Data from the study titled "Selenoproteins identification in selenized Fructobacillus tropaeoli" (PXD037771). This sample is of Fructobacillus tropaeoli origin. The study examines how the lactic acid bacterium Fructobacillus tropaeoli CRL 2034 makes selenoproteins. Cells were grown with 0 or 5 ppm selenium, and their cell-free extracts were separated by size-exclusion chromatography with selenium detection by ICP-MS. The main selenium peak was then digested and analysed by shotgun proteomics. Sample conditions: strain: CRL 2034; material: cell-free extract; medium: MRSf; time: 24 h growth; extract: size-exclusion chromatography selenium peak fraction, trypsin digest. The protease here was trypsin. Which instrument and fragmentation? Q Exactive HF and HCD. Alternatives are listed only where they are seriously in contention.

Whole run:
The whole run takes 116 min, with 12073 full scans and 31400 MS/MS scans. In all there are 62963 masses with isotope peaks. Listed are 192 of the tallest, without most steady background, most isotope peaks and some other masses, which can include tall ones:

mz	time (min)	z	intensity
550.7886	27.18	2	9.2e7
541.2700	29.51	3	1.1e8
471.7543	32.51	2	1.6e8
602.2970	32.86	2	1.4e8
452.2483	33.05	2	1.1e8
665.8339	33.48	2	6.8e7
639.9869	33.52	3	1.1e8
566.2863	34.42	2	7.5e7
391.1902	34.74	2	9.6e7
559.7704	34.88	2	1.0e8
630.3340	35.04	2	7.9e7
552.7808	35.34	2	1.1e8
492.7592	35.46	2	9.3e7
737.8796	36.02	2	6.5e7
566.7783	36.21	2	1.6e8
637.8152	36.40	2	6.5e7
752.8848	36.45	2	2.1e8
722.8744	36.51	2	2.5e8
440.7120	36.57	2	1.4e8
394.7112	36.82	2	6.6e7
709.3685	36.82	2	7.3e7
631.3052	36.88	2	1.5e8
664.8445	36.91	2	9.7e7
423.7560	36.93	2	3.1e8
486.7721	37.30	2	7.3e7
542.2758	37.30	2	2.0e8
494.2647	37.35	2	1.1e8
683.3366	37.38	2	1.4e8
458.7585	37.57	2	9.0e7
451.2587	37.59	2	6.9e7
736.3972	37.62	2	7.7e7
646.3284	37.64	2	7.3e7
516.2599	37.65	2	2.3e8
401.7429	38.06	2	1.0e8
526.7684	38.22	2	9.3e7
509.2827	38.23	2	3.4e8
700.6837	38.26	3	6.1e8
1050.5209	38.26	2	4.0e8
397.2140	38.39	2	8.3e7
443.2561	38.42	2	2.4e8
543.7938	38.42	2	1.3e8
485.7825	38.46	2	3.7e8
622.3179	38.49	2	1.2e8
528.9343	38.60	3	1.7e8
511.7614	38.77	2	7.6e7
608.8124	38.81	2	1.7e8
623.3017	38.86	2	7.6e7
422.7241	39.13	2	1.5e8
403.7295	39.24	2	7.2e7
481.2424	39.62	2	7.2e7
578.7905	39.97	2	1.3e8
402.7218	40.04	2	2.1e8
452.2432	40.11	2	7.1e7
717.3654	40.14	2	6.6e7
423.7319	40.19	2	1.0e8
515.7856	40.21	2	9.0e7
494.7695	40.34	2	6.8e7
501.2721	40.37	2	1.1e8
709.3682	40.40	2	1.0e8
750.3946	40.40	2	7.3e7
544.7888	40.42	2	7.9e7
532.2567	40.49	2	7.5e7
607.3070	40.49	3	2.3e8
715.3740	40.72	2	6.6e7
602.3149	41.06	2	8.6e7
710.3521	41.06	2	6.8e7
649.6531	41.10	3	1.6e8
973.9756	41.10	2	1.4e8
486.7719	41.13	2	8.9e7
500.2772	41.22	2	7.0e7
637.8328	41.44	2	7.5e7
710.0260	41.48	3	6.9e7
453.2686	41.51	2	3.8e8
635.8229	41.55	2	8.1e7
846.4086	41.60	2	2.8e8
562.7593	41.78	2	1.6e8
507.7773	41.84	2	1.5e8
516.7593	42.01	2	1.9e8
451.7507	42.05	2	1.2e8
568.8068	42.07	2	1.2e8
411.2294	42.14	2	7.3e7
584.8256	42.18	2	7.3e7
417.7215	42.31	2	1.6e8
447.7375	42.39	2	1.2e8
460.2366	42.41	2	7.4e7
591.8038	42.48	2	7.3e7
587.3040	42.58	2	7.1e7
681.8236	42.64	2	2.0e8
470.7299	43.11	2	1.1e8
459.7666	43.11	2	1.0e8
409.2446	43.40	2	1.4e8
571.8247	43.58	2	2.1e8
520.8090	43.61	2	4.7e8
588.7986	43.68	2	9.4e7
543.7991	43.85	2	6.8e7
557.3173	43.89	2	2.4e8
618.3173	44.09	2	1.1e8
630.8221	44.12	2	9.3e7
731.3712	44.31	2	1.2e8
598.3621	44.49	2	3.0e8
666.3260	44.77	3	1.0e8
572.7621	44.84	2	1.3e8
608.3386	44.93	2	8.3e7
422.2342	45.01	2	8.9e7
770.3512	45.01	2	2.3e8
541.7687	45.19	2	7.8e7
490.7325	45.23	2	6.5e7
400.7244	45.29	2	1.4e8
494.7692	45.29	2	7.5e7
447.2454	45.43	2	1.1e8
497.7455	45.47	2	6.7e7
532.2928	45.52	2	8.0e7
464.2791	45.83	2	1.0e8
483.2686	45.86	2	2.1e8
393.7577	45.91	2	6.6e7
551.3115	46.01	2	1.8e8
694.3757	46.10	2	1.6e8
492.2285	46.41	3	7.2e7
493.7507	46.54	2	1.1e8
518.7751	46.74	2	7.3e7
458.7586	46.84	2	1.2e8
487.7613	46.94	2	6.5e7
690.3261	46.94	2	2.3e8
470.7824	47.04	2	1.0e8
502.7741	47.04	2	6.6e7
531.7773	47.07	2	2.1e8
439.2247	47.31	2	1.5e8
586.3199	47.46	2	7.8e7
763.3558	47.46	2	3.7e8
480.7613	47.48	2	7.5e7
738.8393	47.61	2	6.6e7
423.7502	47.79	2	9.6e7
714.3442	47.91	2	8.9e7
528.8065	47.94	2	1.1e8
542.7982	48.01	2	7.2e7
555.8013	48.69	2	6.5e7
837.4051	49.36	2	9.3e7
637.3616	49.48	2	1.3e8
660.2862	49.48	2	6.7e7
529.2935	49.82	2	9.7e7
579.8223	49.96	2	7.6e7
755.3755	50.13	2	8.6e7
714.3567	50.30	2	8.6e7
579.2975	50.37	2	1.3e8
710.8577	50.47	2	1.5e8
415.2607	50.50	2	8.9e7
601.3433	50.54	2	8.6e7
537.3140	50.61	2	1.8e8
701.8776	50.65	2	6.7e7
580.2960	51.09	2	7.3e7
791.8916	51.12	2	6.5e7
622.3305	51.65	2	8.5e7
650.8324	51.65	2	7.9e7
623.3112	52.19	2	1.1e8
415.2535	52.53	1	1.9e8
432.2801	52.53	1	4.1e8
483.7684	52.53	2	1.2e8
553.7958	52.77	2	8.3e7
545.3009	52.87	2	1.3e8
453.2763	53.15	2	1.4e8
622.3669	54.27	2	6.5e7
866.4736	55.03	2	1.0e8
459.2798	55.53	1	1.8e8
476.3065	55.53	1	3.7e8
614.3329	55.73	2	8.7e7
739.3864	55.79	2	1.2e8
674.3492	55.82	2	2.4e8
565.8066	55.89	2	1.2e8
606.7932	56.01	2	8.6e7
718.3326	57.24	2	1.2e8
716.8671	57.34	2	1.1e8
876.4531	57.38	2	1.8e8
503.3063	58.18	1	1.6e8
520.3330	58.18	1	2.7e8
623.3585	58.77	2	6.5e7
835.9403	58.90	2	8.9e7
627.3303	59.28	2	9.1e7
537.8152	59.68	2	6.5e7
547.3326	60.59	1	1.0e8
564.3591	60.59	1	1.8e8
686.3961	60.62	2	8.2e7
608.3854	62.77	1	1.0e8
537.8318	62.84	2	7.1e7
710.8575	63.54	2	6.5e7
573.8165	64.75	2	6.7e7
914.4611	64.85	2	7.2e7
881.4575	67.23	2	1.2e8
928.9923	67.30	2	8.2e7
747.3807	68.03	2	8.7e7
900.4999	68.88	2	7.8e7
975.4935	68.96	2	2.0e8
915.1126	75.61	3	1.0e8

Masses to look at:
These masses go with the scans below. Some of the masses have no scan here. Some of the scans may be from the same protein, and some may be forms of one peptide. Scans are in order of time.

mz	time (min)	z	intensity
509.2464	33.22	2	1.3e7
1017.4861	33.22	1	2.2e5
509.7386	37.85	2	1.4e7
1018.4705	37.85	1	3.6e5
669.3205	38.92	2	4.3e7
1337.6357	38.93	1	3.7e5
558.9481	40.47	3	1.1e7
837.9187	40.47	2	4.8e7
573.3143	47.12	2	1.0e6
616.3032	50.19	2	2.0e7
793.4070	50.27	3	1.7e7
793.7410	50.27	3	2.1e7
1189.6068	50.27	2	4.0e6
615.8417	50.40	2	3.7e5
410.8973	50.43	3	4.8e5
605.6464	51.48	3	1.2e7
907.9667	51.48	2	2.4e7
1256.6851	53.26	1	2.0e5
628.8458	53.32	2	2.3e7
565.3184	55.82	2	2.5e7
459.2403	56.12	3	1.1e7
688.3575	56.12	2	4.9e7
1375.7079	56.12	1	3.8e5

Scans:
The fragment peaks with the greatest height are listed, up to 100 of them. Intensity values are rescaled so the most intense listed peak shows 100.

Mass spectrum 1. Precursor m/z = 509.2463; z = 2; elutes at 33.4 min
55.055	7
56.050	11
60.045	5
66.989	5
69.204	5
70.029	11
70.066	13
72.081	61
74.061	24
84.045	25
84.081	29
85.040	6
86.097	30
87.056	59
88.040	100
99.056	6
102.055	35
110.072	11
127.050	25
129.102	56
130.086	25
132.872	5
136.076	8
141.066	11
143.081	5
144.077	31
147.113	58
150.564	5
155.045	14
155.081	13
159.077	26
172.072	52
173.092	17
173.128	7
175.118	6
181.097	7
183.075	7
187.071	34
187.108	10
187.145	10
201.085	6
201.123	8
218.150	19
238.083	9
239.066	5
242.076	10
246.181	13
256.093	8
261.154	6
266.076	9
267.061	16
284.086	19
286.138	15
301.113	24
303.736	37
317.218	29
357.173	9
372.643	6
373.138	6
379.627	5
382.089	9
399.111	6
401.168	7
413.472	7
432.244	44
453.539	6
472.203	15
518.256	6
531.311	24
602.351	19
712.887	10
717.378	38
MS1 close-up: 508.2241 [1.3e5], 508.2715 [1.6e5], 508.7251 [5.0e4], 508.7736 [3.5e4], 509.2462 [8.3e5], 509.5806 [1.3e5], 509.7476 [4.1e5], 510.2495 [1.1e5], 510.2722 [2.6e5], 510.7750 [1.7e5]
Assigned peaks: 72.081: immonium V; 84.045: immonium E-H2O; 84.081: immonium K-NH3; 87.056: a1; 88.040: immonium D; 102.055: immonium E; 129.102: y1-H2O; 130.086: y1-NH3; 144.077: a2; 147.113: y1; 155.045: b2-NH3; 172.072: b2; 246.181: y2; 284.086: b3-NH3; 286.138: internal DAV; 301.113: b3; 317.218: y3; 357.173: internal AVDA; 399.111: b4-NH3; 401.168: internal DAVD; 432.244: y4; 531.311: y5; 602.351: y6; 717.378: y7
Likeliest peptide: NGEDAVDAVK (99%)

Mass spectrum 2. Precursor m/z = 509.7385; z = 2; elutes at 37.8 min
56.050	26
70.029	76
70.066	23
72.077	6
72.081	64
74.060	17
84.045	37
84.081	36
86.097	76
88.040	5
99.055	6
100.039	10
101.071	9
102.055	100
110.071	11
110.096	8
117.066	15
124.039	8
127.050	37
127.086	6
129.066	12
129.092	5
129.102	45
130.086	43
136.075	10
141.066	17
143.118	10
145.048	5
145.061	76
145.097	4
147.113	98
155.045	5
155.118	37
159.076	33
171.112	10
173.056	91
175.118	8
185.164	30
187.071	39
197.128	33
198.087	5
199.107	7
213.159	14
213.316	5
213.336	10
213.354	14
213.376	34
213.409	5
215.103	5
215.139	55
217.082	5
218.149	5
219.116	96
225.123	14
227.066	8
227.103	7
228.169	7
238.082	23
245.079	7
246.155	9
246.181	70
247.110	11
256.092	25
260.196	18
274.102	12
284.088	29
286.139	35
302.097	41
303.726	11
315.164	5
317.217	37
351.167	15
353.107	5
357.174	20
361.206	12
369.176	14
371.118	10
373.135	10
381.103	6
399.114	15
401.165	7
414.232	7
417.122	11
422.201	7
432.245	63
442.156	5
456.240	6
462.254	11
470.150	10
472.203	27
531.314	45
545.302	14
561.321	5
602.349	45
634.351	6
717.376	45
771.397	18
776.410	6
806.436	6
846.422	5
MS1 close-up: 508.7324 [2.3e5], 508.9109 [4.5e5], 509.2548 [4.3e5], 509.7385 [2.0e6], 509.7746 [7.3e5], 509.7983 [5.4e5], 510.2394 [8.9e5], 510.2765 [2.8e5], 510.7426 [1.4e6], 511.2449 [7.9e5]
Against scan 1, the neutral mass is about 0.98 Da heavier. The peaks in common include scan 1's y1, y2, y3, y4, y5, y6 and y7. Shifted by that mass: that scan's b2 to 173.056, b3 to 302.097.
Assigned peaks: 72.081: immonium V; 84.045: immonium E-H2O; 84.081: immonium K-NH3; 88.040: a1; 102.055: immonium E; 129.102: y1-H2O; 130.086: y1-NH3; 145.061: a2; 147.113: y1; 155.045: b2-H2O; 173.056: b2; 228.169: y2-H2O; 246.181: y2; 274.102: a3; 284.088: b3-H2O; 286.139: internal DAV; 302.097: b3; 317.217: y3; 357.174: internal AVDA; 373.135: internal GEDA; 399.114: b4-H2O; 401.165: internal DAVD; 414.232: y4-H2O; 417.122: b4; 432.245: y4; 470.150: b5-H2O; 531.314: y5; 602.349: y6; 717.376: y7; 846.422: y8
Likeliest peptide: N(+0.98)GEDAVDAVK (99%)

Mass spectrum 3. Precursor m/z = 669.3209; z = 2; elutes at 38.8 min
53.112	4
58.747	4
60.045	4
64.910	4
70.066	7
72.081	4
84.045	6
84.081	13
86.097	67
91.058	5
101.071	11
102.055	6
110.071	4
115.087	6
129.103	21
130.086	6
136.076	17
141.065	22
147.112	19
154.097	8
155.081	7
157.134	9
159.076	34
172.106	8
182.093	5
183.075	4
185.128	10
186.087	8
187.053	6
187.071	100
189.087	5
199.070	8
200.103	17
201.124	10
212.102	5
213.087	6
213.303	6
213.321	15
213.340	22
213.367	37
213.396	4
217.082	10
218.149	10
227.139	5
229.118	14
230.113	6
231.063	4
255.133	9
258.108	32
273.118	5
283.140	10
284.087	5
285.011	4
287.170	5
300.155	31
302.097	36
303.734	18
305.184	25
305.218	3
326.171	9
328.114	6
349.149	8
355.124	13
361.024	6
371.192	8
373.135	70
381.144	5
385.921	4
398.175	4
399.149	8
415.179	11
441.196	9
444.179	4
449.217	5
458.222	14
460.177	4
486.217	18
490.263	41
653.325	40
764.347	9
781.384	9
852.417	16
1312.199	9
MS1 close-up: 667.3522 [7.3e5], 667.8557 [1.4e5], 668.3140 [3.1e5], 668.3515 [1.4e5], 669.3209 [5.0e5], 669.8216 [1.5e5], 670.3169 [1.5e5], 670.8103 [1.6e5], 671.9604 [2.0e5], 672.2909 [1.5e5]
Assigned peaks: 60.045: immonium S; 84.045: immonium Q-NH3; 84.081: immonium K-NH3; 86.097: immonium L/I; 101.071: immonium Q; 129.103: y1-H2O; 130.086: y1-NH3; 136.076: immonium Y; 147.112: y1; 157.134: internal LA-CO; 159.076: a2; 172.106: internal AQ-CO; 185.128: internal LA; 186.087: internal GQ; 187.071: b2; 200.103: internal AQ; 201.124: y2-NH3; 218.149: y2; 229.118: internal DL; 230.113: a3; 258.108: b3; 273.118: internal GQS; 287.170: y3-H2O; 300.155: internal ADL; 302.097: internal DAD; 305.184: y3; 349.149: internal QYG; 355.124: b4-H2O; 371.192: internal ADLA; 373.135: b4; 458.222: a5; 486.217: b5; 490.263: y5; 653.325: y6; 764.347: y7-NH3; 781.384: y7; 852.417: y8
Likeliest peptide: ADADLAQYGQSAK (99%)

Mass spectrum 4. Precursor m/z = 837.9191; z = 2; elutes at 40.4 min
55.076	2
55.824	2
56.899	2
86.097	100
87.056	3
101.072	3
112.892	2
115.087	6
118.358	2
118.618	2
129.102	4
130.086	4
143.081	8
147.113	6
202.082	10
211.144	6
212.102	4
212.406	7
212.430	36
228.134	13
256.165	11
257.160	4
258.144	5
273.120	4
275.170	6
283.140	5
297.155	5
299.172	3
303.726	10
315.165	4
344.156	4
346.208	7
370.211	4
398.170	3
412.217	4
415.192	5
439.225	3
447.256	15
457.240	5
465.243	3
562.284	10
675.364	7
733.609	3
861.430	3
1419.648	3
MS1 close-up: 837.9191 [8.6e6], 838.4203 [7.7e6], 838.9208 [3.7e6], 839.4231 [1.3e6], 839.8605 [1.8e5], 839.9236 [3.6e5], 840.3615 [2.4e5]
Assigned peaks: 86.097: immonium L/I; 87.056: immonium N; 101.072: immonium Q; 115.087: a2; 129.102: y1-H2O; 130.086: y1-NH3; 143.081: b2; 147.113: y1; 202.082: internal NS; 228.134: internal IN; 256.165: b3; 257.160: y2-H2O; 258.144: y2-NH3; 273.120: internal NSA; 275.170: y2; 297.155: internal INS-H2O; 299.172: internal AIN; 315.165: internal INS; 346.208: y3; 370.211: b4; 439.225: b5-H2O; 447.256: y4; 457.240: b5; 562.284: y5; 675.364: y6; 861.430: y8
Likeliest peptide: AAINSATNAADIDTAQK (99%)

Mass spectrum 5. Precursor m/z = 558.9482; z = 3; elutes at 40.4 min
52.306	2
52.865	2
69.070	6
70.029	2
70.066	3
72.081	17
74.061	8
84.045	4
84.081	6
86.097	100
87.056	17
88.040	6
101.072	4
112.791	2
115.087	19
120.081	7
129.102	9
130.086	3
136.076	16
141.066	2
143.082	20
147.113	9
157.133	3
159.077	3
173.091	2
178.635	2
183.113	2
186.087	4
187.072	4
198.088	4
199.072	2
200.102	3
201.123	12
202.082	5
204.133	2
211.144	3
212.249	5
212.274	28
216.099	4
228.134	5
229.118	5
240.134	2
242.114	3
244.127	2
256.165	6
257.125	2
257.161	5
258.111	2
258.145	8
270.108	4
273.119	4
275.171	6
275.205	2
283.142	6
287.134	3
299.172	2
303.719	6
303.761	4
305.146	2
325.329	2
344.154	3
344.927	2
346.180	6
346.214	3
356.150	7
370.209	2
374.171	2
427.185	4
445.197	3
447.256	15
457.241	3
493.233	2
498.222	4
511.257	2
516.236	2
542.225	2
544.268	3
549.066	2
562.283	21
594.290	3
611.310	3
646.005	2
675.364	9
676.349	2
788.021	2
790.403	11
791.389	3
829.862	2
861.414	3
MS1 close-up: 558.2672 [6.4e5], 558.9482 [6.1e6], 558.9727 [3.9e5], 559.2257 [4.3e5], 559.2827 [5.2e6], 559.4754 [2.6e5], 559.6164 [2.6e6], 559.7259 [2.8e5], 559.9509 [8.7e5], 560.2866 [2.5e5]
The same neutral mass as scan 4, in a different charge state and at about the same time. Shared peaks include scan 4's b3, b4, b5, y1, y2, y4, y5 and y6.
Assigned peaks: 74.061: y1++; 84.045: immonium Q-NH3; 84.081: immonium K-NH3; 86.097: immonium L/I; 87.056: immonium N; 88.040: immonium D; 101.072: immonium Q; 115.087: a2; 129.102: y1-H2O; 130.086: y1-NH3; 141.066: internal SA-H2O; 143.082: b2; 147.113: y1; 159.077: internal SA; 173.091: internal AT; 186.087: internal NA; 187.072: internal AD; 198.088: internal TN-H2O; 200.102: internal AQ; 201.123: internal DI-CO; 202.082: internal NS; 216.099: internal TN; 228.134: internal IN; 229.118: internal DI; 256.165: b3; 257.125: internal NAA; 257.161: y2-H2O; 258.111: internal AAD; 258.145: y2-NH3; 273.119: internal NSA; 275.171: y2; 287.134: internal ATN; 299.172: internal AIN; 370.209: b4; 447.256: y4; 457.241: b5; 544.268: y5-H2O; 562.283: y5; 611.310: b7-H2O; 675.364: y6
Likeliest peptide: AAINSATNAADIDTAQK (99%)

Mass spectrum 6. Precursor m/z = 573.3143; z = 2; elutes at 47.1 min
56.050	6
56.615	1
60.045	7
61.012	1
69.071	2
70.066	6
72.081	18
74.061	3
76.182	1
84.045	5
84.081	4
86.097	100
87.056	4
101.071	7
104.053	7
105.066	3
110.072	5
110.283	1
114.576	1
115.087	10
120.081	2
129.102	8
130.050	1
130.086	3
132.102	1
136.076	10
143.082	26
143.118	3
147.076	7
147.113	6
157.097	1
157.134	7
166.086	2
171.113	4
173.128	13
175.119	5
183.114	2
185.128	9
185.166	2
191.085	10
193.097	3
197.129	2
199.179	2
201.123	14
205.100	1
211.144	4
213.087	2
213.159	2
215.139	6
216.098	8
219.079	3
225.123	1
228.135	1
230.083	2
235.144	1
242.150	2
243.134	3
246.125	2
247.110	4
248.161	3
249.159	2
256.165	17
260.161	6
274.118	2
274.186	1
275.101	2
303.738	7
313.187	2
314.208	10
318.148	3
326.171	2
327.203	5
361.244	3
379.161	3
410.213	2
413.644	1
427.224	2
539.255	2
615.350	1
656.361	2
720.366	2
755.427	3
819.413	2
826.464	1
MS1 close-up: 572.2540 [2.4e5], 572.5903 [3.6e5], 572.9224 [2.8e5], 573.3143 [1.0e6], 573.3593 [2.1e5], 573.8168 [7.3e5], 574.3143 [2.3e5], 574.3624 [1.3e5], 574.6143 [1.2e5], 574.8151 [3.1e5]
Assigned peaks: 70.066: immonium P; 72.081: immonium V; 74.061: immonium T; 84.081: immonium K-NH3; 86.097: immonium L/I; 104.053: immonium M; 115.087: a2; 129.102: y1-H2O; 130.086: y1-NH3; 143.082: b2; 143.118: internal AV-CO; 147.113: y1; 157.134: internal AI-CO; 171.113: internal AV; 185.128: internal AI; 197.129: internal LT-H2O; 213.087: internal PD; 215.139: internal LT; 247.110: internal VM(+15.99); 248.161: y2; 256.165: b3; 318.148: internal AVM(+15.99); 326.171: internal PDL; 327.203: b4; 361.244: y3; 410.213: y7++; 656.361: y6-CH4SO; 720.366: y6; 755.427: y7-CH4SO; 826.464: y8-CH4SO
Likeliest peptide: AAIAVM(+15.99)PDLTK (99%)

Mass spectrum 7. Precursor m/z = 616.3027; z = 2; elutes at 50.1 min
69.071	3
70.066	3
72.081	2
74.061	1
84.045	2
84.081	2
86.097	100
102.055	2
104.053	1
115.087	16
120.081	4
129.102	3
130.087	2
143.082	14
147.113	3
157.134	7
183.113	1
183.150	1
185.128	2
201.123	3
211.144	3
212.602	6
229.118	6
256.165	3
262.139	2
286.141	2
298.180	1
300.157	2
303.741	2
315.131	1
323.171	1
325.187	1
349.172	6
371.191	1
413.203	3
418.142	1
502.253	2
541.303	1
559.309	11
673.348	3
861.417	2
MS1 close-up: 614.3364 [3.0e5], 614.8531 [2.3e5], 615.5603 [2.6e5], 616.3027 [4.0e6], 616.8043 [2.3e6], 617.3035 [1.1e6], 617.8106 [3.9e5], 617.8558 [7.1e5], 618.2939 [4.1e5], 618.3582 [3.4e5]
Assigned peaks: 70.066: immonium P; 84.081: immonium K-NH3; 86.097: immonium L/I; 104.053: immonium M; 115.087: a2; 129.102: y1-H2O; 130.087: y1-NH3; 143.082: b2; 147.113: y1; 157.134: internal AI-CO; 183.113: internal LS-H2O; 183.150: internal PL-CO; 185.128: internal AI; 201.123: internal LS; 211.144: internal PL; 229.118: internal ID; 256.165: b3; 262.139: y2; 286.141: internal IDG; 300.157: internal AID; 325.187: internal NPL; 349.172: y3; 371.191: b4; 413.203: internal PLSD; 418.142: internal DGMN; 541.303: y5-H2O; 559.309: y5; 673.348: y6; 861.417: y8
Likeliest peptide: AAIDGMNPLSDK (99%)

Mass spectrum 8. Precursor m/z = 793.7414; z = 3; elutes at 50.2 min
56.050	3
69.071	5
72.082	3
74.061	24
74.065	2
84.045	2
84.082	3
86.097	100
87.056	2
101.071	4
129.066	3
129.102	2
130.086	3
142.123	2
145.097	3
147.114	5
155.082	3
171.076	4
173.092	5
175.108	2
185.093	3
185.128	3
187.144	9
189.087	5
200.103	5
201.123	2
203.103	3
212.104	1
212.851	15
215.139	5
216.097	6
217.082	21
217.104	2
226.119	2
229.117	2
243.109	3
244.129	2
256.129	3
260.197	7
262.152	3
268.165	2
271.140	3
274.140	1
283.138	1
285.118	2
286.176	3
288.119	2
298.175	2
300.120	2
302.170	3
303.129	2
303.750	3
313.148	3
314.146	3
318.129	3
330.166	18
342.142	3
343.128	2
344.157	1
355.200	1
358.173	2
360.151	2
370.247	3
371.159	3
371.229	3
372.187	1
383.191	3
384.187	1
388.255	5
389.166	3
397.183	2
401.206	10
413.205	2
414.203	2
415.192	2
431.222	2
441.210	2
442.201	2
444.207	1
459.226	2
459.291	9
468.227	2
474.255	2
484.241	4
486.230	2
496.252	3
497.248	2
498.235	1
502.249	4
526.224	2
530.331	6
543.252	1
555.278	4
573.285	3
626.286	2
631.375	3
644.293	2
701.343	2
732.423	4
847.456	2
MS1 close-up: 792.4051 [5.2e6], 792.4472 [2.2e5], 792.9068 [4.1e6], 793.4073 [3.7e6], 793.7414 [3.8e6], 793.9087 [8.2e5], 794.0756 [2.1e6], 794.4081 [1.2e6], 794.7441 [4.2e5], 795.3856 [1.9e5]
Assigned peaks: 74.061: y1++; 84.045: immonium Q-NH3; 84.082: immonium K-NH3; 86.097: immonium L/I; 87.056: immonium N; 101.071: immonium Q; 129.066: internal AG; 129.102: y1-H2O; 130.086: y1-NH3; 145.097: internal AT-CO; 147.114: y1; 155.082: internal AT-H2O; 173.092: internal AT; 175.108: internal TT-CO; 185.093: internal TT-H2O; 185.128: internal IA; 187.144: internal TL-CO; 189.087: a2; 200.103: internal AQ; 201.123: internal DI-CO; 203.103: internal TT; 215.139: internal TL; 217.082: b2; 226.119: internal ATA-H2O; 229.117: internal DI; 243.109: internal QN; 244.129: internal ATA; 256.129: internal TAT-H2O; 260.197: y2; 268.165: internal IAT-H2O; 271.140: internal AAQ; 274.140: internal TAT; 286.176: internal IAT; 300.120: internal TTD-H2O; 302.170: a3; 314.146: internal AQN; 318.129: internal TTD; 330.166: b3; 344.157: internal NAGT; 370.247: y3-H2O; 371.229: y3-NH3; 372.187: internal ATAQ; 383.191: b4-H2O; 388.255: y3; 389.166: internal DTTA; 401.206: b4; 415.192: internal TAQN; 459.291: y4; 474.255: a5; 484.241: b5-H2O; 502.249: b5; 530.331: y5; 555.278: b6-H2O; 573.285: b6; 631.375: y6; 701.343: b7; 732.423: y7; 847.456: y8
Likeliest peptide: TDIATAQNAGTATLTTDTTAAQLK picked at isotope +1 (98%)

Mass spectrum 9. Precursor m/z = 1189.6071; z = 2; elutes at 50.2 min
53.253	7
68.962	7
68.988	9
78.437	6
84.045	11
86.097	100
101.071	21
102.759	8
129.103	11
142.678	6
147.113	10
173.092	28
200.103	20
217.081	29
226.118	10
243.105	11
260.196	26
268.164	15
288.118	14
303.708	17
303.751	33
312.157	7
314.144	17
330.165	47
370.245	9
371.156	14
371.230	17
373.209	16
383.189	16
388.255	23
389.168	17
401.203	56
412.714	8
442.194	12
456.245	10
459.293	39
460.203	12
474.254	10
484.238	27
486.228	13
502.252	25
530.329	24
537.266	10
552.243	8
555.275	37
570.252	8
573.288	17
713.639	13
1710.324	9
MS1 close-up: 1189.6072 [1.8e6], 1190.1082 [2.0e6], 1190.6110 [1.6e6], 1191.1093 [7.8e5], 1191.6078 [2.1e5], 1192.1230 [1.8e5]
Assigned peaks: 84.045: immonium Q-NH3; 86.097: immonium L/I; 101.071: immonium Q; 129.103: y1-H2O; 147.113: y1; 173.092: internal AT; 200.103: internal AQ; 217.081: b2; 260.196: y2; 312.157: b3-H2O; 314.144: internal AQN; 330.165: b3; 370.245: y3-H2O; 371.230: y3-NH3; 373.209: a4; 383.189: b4-H2O; 388.255: y3; 389.168: internal DTTA; 401.203: b4; 459.293: y4; 474.254: a5; 484.238: b5-H2O; 502.252: b5; 530.329: y5; 555.275: b6-H2O; 573.288: b6
Likeliest peptide: TDIATAQNAGTATLTTDTTAAQLK (90%)

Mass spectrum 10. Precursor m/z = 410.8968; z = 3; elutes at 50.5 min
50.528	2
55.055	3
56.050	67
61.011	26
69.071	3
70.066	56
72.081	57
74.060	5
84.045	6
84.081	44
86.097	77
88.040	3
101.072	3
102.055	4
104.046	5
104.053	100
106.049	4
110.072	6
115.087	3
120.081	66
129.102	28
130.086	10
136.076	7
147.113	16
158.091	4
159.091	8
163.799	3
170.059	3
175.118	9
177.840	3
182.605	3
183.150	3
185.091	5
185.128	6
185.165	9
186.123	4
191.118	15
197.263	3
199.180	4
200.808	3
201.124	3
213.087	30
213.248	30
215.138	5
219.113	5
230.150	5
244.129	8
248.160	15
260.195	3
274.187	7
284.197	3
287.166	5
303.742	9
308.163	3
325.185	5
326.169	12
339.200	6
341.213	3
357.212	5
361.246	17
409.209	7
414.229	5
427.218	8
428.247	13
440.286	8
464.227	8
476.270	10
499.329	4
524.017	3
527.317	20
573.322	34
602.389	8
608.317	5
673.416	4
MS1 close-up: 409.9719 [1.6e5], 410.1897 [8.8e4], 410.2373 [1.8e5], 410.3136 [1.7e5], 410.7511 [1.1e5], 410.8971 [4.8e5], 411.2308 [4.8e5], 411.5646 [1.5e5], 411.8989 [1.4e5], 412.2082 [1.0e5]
Assigned peaks: 70.066: immonium P; 72.081: immonium V; 74.060: y1++; 84.081: immonium K-NH3; 86.097: immonium L/I; 88.040: a1; 104.053: immonium M; 129.102: y1-H2O; 130.086: y1-NH3; 147.113: y1; 185.091: internal PD-CO; 185.128: internal IA; 213.087: internal PD; 215.138: internal LT; 230.150: y2-H2O; 244.129: b2; 248.160: y2; 284.197: internal IAV; 287.166: y5++; 326.169: internal PDL; 339.200: b3-H2O; 357.212: b3; 361.246: y3; 427.218: internal PDLT; 428.247: b4; 476.270: y4; 527.317: b5; 573.322: y5
Likeliest peptide: DKIAVMPDLTK (99%)

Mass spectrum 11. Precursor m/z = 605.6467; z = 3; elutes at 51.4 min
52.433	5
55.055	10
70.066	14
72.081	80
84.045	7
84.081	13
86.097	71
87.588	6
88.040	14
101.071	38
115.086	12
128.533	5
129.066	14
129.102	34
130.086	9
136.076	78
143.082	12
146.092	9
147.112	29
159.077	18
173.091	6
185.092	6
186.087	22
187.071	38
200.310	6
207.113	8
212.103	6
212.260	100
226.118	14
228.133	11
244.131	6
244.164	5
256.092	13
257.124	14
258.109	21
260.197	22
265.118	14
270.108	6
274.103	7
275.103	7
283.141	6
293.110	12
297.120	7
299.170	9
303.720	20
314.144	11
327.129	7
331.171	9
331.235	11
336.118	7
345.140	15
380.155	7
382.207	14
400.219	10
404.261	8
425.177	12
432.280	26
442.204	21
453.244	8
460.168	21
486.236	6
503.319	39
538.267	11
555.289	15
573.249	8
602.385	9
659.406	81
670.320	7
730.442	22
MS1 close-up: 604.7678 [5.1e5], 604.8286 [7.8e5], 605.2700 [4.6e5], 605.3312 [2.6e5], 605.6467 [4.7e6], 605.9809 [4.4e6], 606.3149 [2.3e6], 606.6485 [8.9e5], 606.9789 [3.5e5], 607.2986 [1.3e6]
Assigned peaks: 72.081: immonium V; 84.045: immonium Q-NH3; 84.081: immonium K-NH3; 86.097: immonium L/I; 88.040: immonium D; 101.071: a2; 115.086: internal AA-CO; 129.066: b2; 129.102: y1-H2O; 130.086: y1-NH3; 143.082: internal AA; 147.112: y1; 159.077: internal SA; 173.091: internal AT; 186.087: internal GQ; 187.071: internal AD; 226.118: internal ATA-H2O; 228.133: internal AGV; 244.131: internal ATA; 256.092: internal DSA-H2O; 257.124: b3; 258.109: internal AAD; 260.197: y2; 274.103: internal DSA; 297.120: b4-NH3; 299.170: internal GQI; 314.144: b4; 331.235: y3; 345.140: internal DSAA; 425.177: b5-NH3; 432.280: y4; 442.204: b5; 503.319: y5; 538.267: b6-NH3; 555.289: b6; 602.385: y6; 659.406: y7; 670.320: b7; 730.442: y8
Likeliest peptide: AGQGQIDSAADAAGVATALK (99%)

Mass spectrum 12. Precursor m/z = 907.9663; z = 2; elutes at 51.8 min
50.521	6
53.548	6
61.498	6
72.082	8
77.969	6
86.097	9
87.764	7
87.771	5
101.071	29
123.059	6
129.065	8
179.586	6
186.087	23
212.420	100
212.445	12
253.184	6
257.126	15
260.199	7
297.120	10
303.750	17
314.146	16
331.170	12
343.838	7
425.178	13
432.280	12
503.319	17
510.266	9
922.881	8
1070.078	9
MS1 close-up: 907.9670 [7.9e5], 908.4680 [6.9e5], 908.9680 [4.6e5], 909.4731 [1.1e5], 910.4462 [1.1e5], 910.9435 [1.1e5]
The same neutral mass as scan 11, in a different charge state and at about the same time. Recurring here: scan 11's b2, b3, b4, y2, y4 and y5.
Assigned peaks: 72.082: immonium V; 86.097: immonium L/I; 101.071: a2; 129.065: b2; 257.126: b3; 260.199: y2; 297.120: b4-NH3; 314.146: b4; 425.178: b5-NH3; 432.280: y4; 503.319: y5
Likeliest peptide: AGQGQIDSAADAAGVATALK (90%)

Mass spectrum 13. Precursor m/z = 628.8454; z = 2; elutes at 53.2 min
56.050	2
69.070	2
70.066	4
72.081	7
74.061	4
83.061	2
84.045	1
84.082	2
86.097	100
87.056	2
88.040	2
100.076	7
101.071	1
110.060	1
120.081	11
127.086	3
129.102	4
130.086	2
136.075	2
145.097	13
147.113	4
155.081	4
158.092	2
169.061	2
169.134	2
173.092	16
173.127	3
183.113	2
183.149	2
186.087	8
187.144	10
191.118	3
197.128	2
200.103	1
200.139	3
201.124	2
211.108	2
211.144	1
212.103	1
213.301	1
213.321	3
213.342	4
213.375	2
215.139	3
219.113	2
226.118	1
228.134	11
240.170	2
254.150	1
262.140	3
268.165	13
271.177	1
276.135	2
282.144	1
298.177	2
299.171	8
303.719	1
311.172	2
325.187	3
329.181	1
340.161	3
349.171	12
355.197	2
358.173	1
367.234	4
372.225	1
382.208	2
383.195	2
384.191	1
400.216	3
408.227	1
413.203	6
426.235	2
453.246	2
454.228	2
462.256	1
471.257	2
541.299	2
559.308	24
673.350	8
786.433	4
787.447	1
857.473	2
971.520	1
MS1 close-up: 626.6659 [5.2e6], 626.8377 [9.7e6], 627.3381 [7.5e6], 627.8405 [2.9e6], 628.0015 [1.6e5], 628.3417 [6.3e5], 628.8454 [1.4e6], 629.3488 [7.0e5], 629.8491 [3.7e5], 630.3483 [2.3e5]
Assigned peaks: 70.066: immonium P; 74.061: immonium T; 84.082: immonium K-NH3; 86.097: immonium L/I; 87.056: immonium N; 88.040: immonium D; 129.102: y1-H2O; 130.086: y1-NH3; 145.097: a2; 147.113: y1; 155.081: b2-H2O; 158.092: internal NA-CO; 173.092: b2; 173.127: internal LS-CO; 183.113: internal LS-H2O; 183.149: internal PL-CO; 186.087: internal NA; 187.144: internal TI-CO; 197.128: internal TI-H2O; 200.139: internal IN-CO; 201.124: internal LS; 211.144: internal PL; 212.103: internal NP; 215.139: internal TI; 228.134: internal IN; 262.140: y2; 268.165: b3-H2O; 298.177: internal PLS; 299.171: internal INA; 311.172: internal TIN-H2O; 325.187: internal LNP; 329.181: internal TIN; 349.171: y3; 372.225: a4; 382.208: b4-H2O; 383.195: b4-NH3; 400.216: b4; 413.203: internal PLSD; 453.246: b5-H2O; 454.228: b5-NH3; 462.256: y4; 471.257: b5; 541.299: y5-H2O; 559.308: y5; 673.350: y6; 786.433: y7; 857.473: y8; 971.520: y9
Likeliest peptide: ATINALNPLSDK (99%)

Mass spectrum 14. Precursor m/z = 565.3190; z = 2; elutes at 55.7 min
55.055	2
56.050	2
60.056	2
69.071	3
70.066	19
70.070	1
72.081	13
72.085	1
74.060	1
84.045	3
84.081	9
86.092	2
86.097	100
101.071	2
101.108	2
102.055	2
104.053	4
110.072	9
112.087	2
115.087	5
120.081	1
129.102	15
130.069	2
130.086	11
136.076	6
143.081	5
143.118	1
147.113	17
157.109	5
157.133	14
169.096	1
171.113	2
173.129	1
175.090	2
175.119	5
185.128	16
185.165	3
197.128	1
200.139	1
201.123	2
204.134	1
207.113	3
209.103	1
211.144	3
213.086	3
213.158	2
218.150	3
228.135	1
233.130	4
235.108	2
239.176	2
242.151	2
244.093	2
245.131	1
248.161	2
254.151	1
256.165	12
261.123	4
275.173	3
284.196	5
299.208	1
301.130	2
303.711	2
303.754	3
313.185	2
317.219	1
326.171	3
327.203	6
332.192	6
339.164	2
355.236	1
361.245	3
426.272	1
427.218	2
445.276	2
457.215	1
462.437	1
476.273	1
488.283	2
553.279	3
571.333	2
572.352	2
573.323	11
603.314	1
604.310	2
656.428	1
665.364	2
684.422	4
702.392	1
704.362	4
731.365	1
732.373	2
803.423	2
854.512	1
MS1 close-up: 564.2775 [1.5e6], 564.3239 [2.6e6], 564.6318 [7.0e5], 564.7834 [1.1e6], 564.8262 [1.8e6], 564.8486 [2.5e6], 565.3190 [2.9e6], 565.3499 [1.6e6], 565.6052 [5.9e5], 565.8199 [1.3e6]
Against scan 6, this peptide measures about 15.99 Da lighter. The peaks in common include that scan's b2, b3, b4, y1, y2 and y3. Shifted by that mass: scan 6's y6 to 704.362.
Assigned peaks: 70.066: immonium P; 72.081: immonium V; 74.060: immonium T; 84.081: immonium K-NH3; 86.097: immonium L/I; 101.108: immonium K; 104.053: immonium M; 115.087: a2; 129.102: y1-H2O; 130.086: y1-NH3; 143.081: b2; 143.118: internal AV-CO; 147.113: y1; 157.133: internal AI-CO; 171.113: internal AV; 185.128: internal AI; 213.086: internal PD; 248.161: y2; 256.165: b3; 284.196: internal IAV; 299.208: a4; 326.171: internal PDL; 327.203: b4; 355.236: internal AIAV; 361.245: y3; 426.272: b5; 427.218: internal PDLT; 476.273: y4; 573.323: y5; 704.362: y6; 803.423: y7
Likeliest peptide: AAIAVMPDLTK (99%)
Likely also present: RPFVAIIGGAK, charge 2, m/z 564.85; its peaks: 218.150: y2; 275.173: y3; 332.192: y4; 445.276: y5; 571.333: b5; 684.422: b6

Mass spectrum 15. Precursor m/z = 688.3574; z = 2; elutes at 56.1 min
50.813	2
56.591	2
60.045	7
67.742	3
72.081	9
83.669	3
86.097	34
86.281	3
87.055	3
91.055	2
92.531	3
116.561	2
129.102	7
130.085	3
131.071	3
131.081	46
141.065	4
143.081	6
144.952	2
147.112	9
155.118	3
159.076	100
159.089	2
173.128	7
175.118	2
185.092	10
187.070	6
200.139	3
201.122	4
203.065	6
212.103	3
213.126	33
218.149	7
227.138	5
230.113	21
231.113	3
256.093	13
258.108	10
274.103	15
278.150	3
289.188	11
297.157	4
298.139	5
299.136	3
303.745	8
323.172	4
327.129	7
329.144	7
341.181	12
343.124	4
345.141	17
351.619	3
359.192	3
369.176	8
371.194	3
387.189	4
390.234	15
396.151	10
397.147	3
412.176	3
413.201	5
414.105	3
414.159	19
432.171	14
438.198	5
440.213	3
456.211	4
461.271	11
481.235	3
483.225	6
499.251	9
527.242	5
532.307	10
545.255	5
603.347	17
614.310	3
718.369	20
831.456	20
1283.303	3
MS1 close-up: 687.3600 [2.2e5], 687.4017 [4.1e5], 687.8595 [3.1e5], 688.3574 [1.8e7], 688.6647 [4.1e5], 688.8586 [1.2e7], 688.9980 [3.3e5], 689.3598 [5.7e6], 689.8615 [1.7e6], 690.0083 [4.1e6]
Assigned peaks: 60.045: a1; 86.097: immonium L/I; 129.102: y1-H2O; 130.085: y1-NH3; 131.081: a2; 141.065: b2-H2O; 143.081: internal AA; 147.112: y1; 159.076: b2; 187.070: internal AD; 200.139: y2-H2O; 201.122: y2-NH3; 203.065: internal DS; 212.103: b3-H2O; 218.149: y2; 230.113: b3; 256.093: internal ADS-H2O; 258.108: internal AAD; 274.103: internal ADS; 289.188: y3; 327.129: b4-H2O; 329.144: internal DAAA; 345.141: b4; 371.194: internal IDAA; 387.189: internal ADSI; 390.234: y4; 414.159: b5-H2O; 432.171: b5; 461.271: y5; 527.242: b6-H2O; 532.307: y6; 545.255: b6; 603.347: y7; 718.369: y8; 831.456: y9
Likeliest peptide: SAADSIIDAAATAAK (99%)

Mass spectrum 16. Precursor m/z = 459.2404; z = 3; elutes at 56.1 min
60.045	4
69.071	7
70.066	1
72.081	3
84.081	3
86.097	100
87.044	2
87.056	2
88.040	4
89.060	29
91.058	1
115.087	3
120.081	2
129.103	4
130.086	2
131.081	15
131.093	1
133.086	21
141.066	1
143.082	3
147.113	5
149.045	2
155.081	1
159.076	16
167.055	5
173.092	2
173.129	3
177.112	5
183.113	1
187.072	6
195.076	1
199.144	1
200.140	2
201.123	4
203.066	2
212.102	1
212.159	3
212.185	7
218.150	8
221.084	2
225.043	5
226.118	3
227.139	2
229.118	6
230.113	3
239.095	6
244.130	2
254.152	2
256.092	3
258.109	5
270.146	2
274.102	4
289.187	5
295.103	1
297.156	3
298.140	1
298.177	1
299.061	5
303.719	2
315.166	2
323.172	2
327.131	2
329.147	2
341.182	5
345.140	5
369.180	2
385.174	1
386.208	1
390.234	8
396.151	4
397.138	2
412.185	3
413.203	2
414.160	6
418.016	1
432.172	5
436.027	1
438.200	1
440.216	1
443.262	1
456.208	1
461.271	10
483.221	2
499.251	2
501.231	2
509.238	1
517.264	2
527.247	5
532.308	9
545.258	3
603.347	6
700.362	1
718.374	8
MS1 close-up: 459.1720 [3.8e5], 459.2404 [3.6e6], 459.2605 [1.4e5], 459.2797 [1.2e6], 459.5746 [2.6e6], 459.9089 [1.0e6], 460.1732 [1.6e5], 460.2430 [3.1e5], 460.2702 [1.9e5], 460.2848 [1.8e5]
Same neutral mass as scan 15, in a different charge state and at about the same time. The peaks in common include scan 15's y1, y2, y3, y4, y5, y6, y7 and y8.
Assigned peaks: 60.045: a1; 84.081: immonium K-NH3; 86.097: immonium L/I; 88.040: immonium D; 115.087: internal AA-CO; 129.103: y1-H2O; 130.086: y1-NH3; 131.081: a2; 141.066: b2-H2O; 143.082: internal AA; 147.113: y1; 155.081: internal AT-H2O; 159.076: b2; 173.092: internal AT; 187.072: internal AD; 200.140: y2-H2O; 201.123: y2-NH3; 203.066: internal DS; 212.102: b3-H2O; 218.150: y2; 226.118: internal AAT-H2O; 229.118: internal ID; 230.113: b3; 244.130: internal AAT; 256.092: internal ADS-H2O; 258.109: internal AAD; 274.102: internal ADS; 289.187: y3; 315.166: internal AAAT; 327.131: b4-H2O; 329.147: internal DAAA; 345.140: b4; 390.234: y4; 414.160: b5-H2O; 432.172: b5; 443.262: y5-H2O; 461.271: y5; 517.264: a6; 527.247: b6-H2O; 532.308: y6; 545.258: b6; 603.347: y7; 700.362: y8-H2O; 718.374: y8
Likeliest peptide: SAADSIIDAAATAAK (99%)

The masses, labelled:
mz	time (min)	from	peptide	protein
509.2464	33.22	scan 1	NGEDAVDAVK	Exopolysaccharide export protein/domain GumC/Wzc1 (GumC) (A0ABN9YNG7)
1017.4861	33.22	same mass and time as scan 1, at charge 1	NGEDAVDAVK	Exopolysaccharide export protein/domain GumC/Wzc1 (GumC) (A0ABN9YNG7)
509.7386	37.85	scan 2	N(+0.98)GEDAVDAVK	Exopolysaccharide export protein/domain GumC/Wzc1 (GumC) (A0ABN9YNG7)
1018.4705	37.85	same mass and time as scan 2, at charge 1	N(+0.98)GEDAVDAVK	Exopolysaccharide export protein/domain GumC/Wzc1 (GumC) (A0ABN9YNG7)
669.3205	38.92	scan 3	ADADLAQYGQSAK	Exopolysaccharide export protein/domain GumC/Wzc1 (GumC) (A0ABN9YNG7)
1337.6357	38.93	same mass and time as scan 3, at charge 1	ADADLAQYGQSAK	Exopolysaccharide export protein/domain GumC/Wzc1 (GumC) (A0ABN9YNG7)
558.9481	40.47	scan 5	AAINSATNAADIDTAQK	Exopolysaccharide export protein/domain GumC/Wzc1 (GumC) (A0ABN9YNG7)
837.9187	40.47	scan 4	AAINSATNAADIDTAQK	Exopolysaccharide export protein/domain GumC/Wzc1 (GumC) (A0ABN9YNG7)
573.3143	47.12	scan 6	AAIAVM(+15.99)PDLTK	Exopolysaccharide export protein/domain GumC/Wzc1 (GumC) (A0ABN9YNG7)
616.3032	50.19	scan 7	AAIDGMNPLSDK	Exopolysaccharide export protein/domain GumC/Wzc1 (GumC) (A0ABN9YNG7)
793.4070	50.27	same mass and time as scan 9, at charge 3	TDIATAQNAGTATLTTDTTAAQLK	Exopolysaccharide export protein/domain GumC/Wzc1 (GumC) (A0ABN9YNG7)
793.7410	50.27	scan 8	TDIATAQNAGTATLTTDTTAAQLK picked at isotope +1	Exopolysaccharide export protein/domain GumC/Wzc1 (GumC) (A0ABN9YNG7)
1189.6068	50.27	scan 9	TDIATAQNAGTATLTTDTTAAQLK	Exopolysaccharide export protein/domain GumC/Wzc1 (GumC) (A0ABN9YNG7)
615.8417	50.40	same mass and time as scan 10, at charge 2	DKIAVMPDLTK	Exopolysaccharide export protein/domain GumC/Wzc1 (GumC) (A0ABN9YNG7)
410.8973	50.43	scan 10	DKIAVMPDLTK	Exopolysaccharide export protein/domain GumC/Wzc1 (GumC) (A0ABN9YNG7)
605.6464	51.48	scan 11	AGQGQIDSAADAAGVATALK	Exopolysaccharide export protein/domain GumC/Wzc1 (GumC) (A0ABN9YNG7)
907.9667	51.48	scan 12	AGQGQIDSAADAAGVATALK	Exopolysaccharide export protein/domain GumC/Wzc1 (GumC) (A0ABN9YNG7)
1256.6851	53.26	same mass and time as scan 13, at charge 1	ATINALNPLSDK	Exopolysaccharide export protein/domain GumC/Wzc1 (GumC) (A0ABN9YNG7)
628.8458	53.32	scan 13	ATINALNPLSDK	Exopolysaccharide export protein/domain GumC/Wzc1 (GumC) (A0ABN9YNG7)
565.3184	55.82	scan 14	AAIAVMPDLTK	Exopolysaccharide export protein/domain GumC/Wzc1 (GumC) (A0ABN9YNG7)
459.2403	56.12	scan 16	SAADSIIDAAATAAK	Exopolysaccharide export protein/domain GumC/Wzc1 (GumC) (A0ABN9YNG7)
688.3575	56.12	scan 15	SAADSIIDAAATAAK	Exopolysaccharide export protein/domain GumC/Wzc1 (GumC) (A0ABN9YNG7)
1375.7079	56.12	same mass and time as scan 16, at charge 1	SAADSIIDAAATAAK	Exopolysaccharide export protein/domain GumC/Wzc1 (GumC) (A0ABN9YNG7)

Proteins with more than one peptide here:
- Scans 1, 2, 3, 4, 5, 6, 7, 8, 9, 10, 11, 12, 13, 14, 15 and 16: 10 peptides of Exopolysaccharide export protein/domain GumC/Wzc1 (GumC) (R53137_KAKDMLNK_00104, A0ABN9YNG7). These scans cover residues 3301-3327, 3352-3375, 3381-3404, 3480-3491, 3507-3523, 3558-3568 and 3584-3613 of its 5165 residues.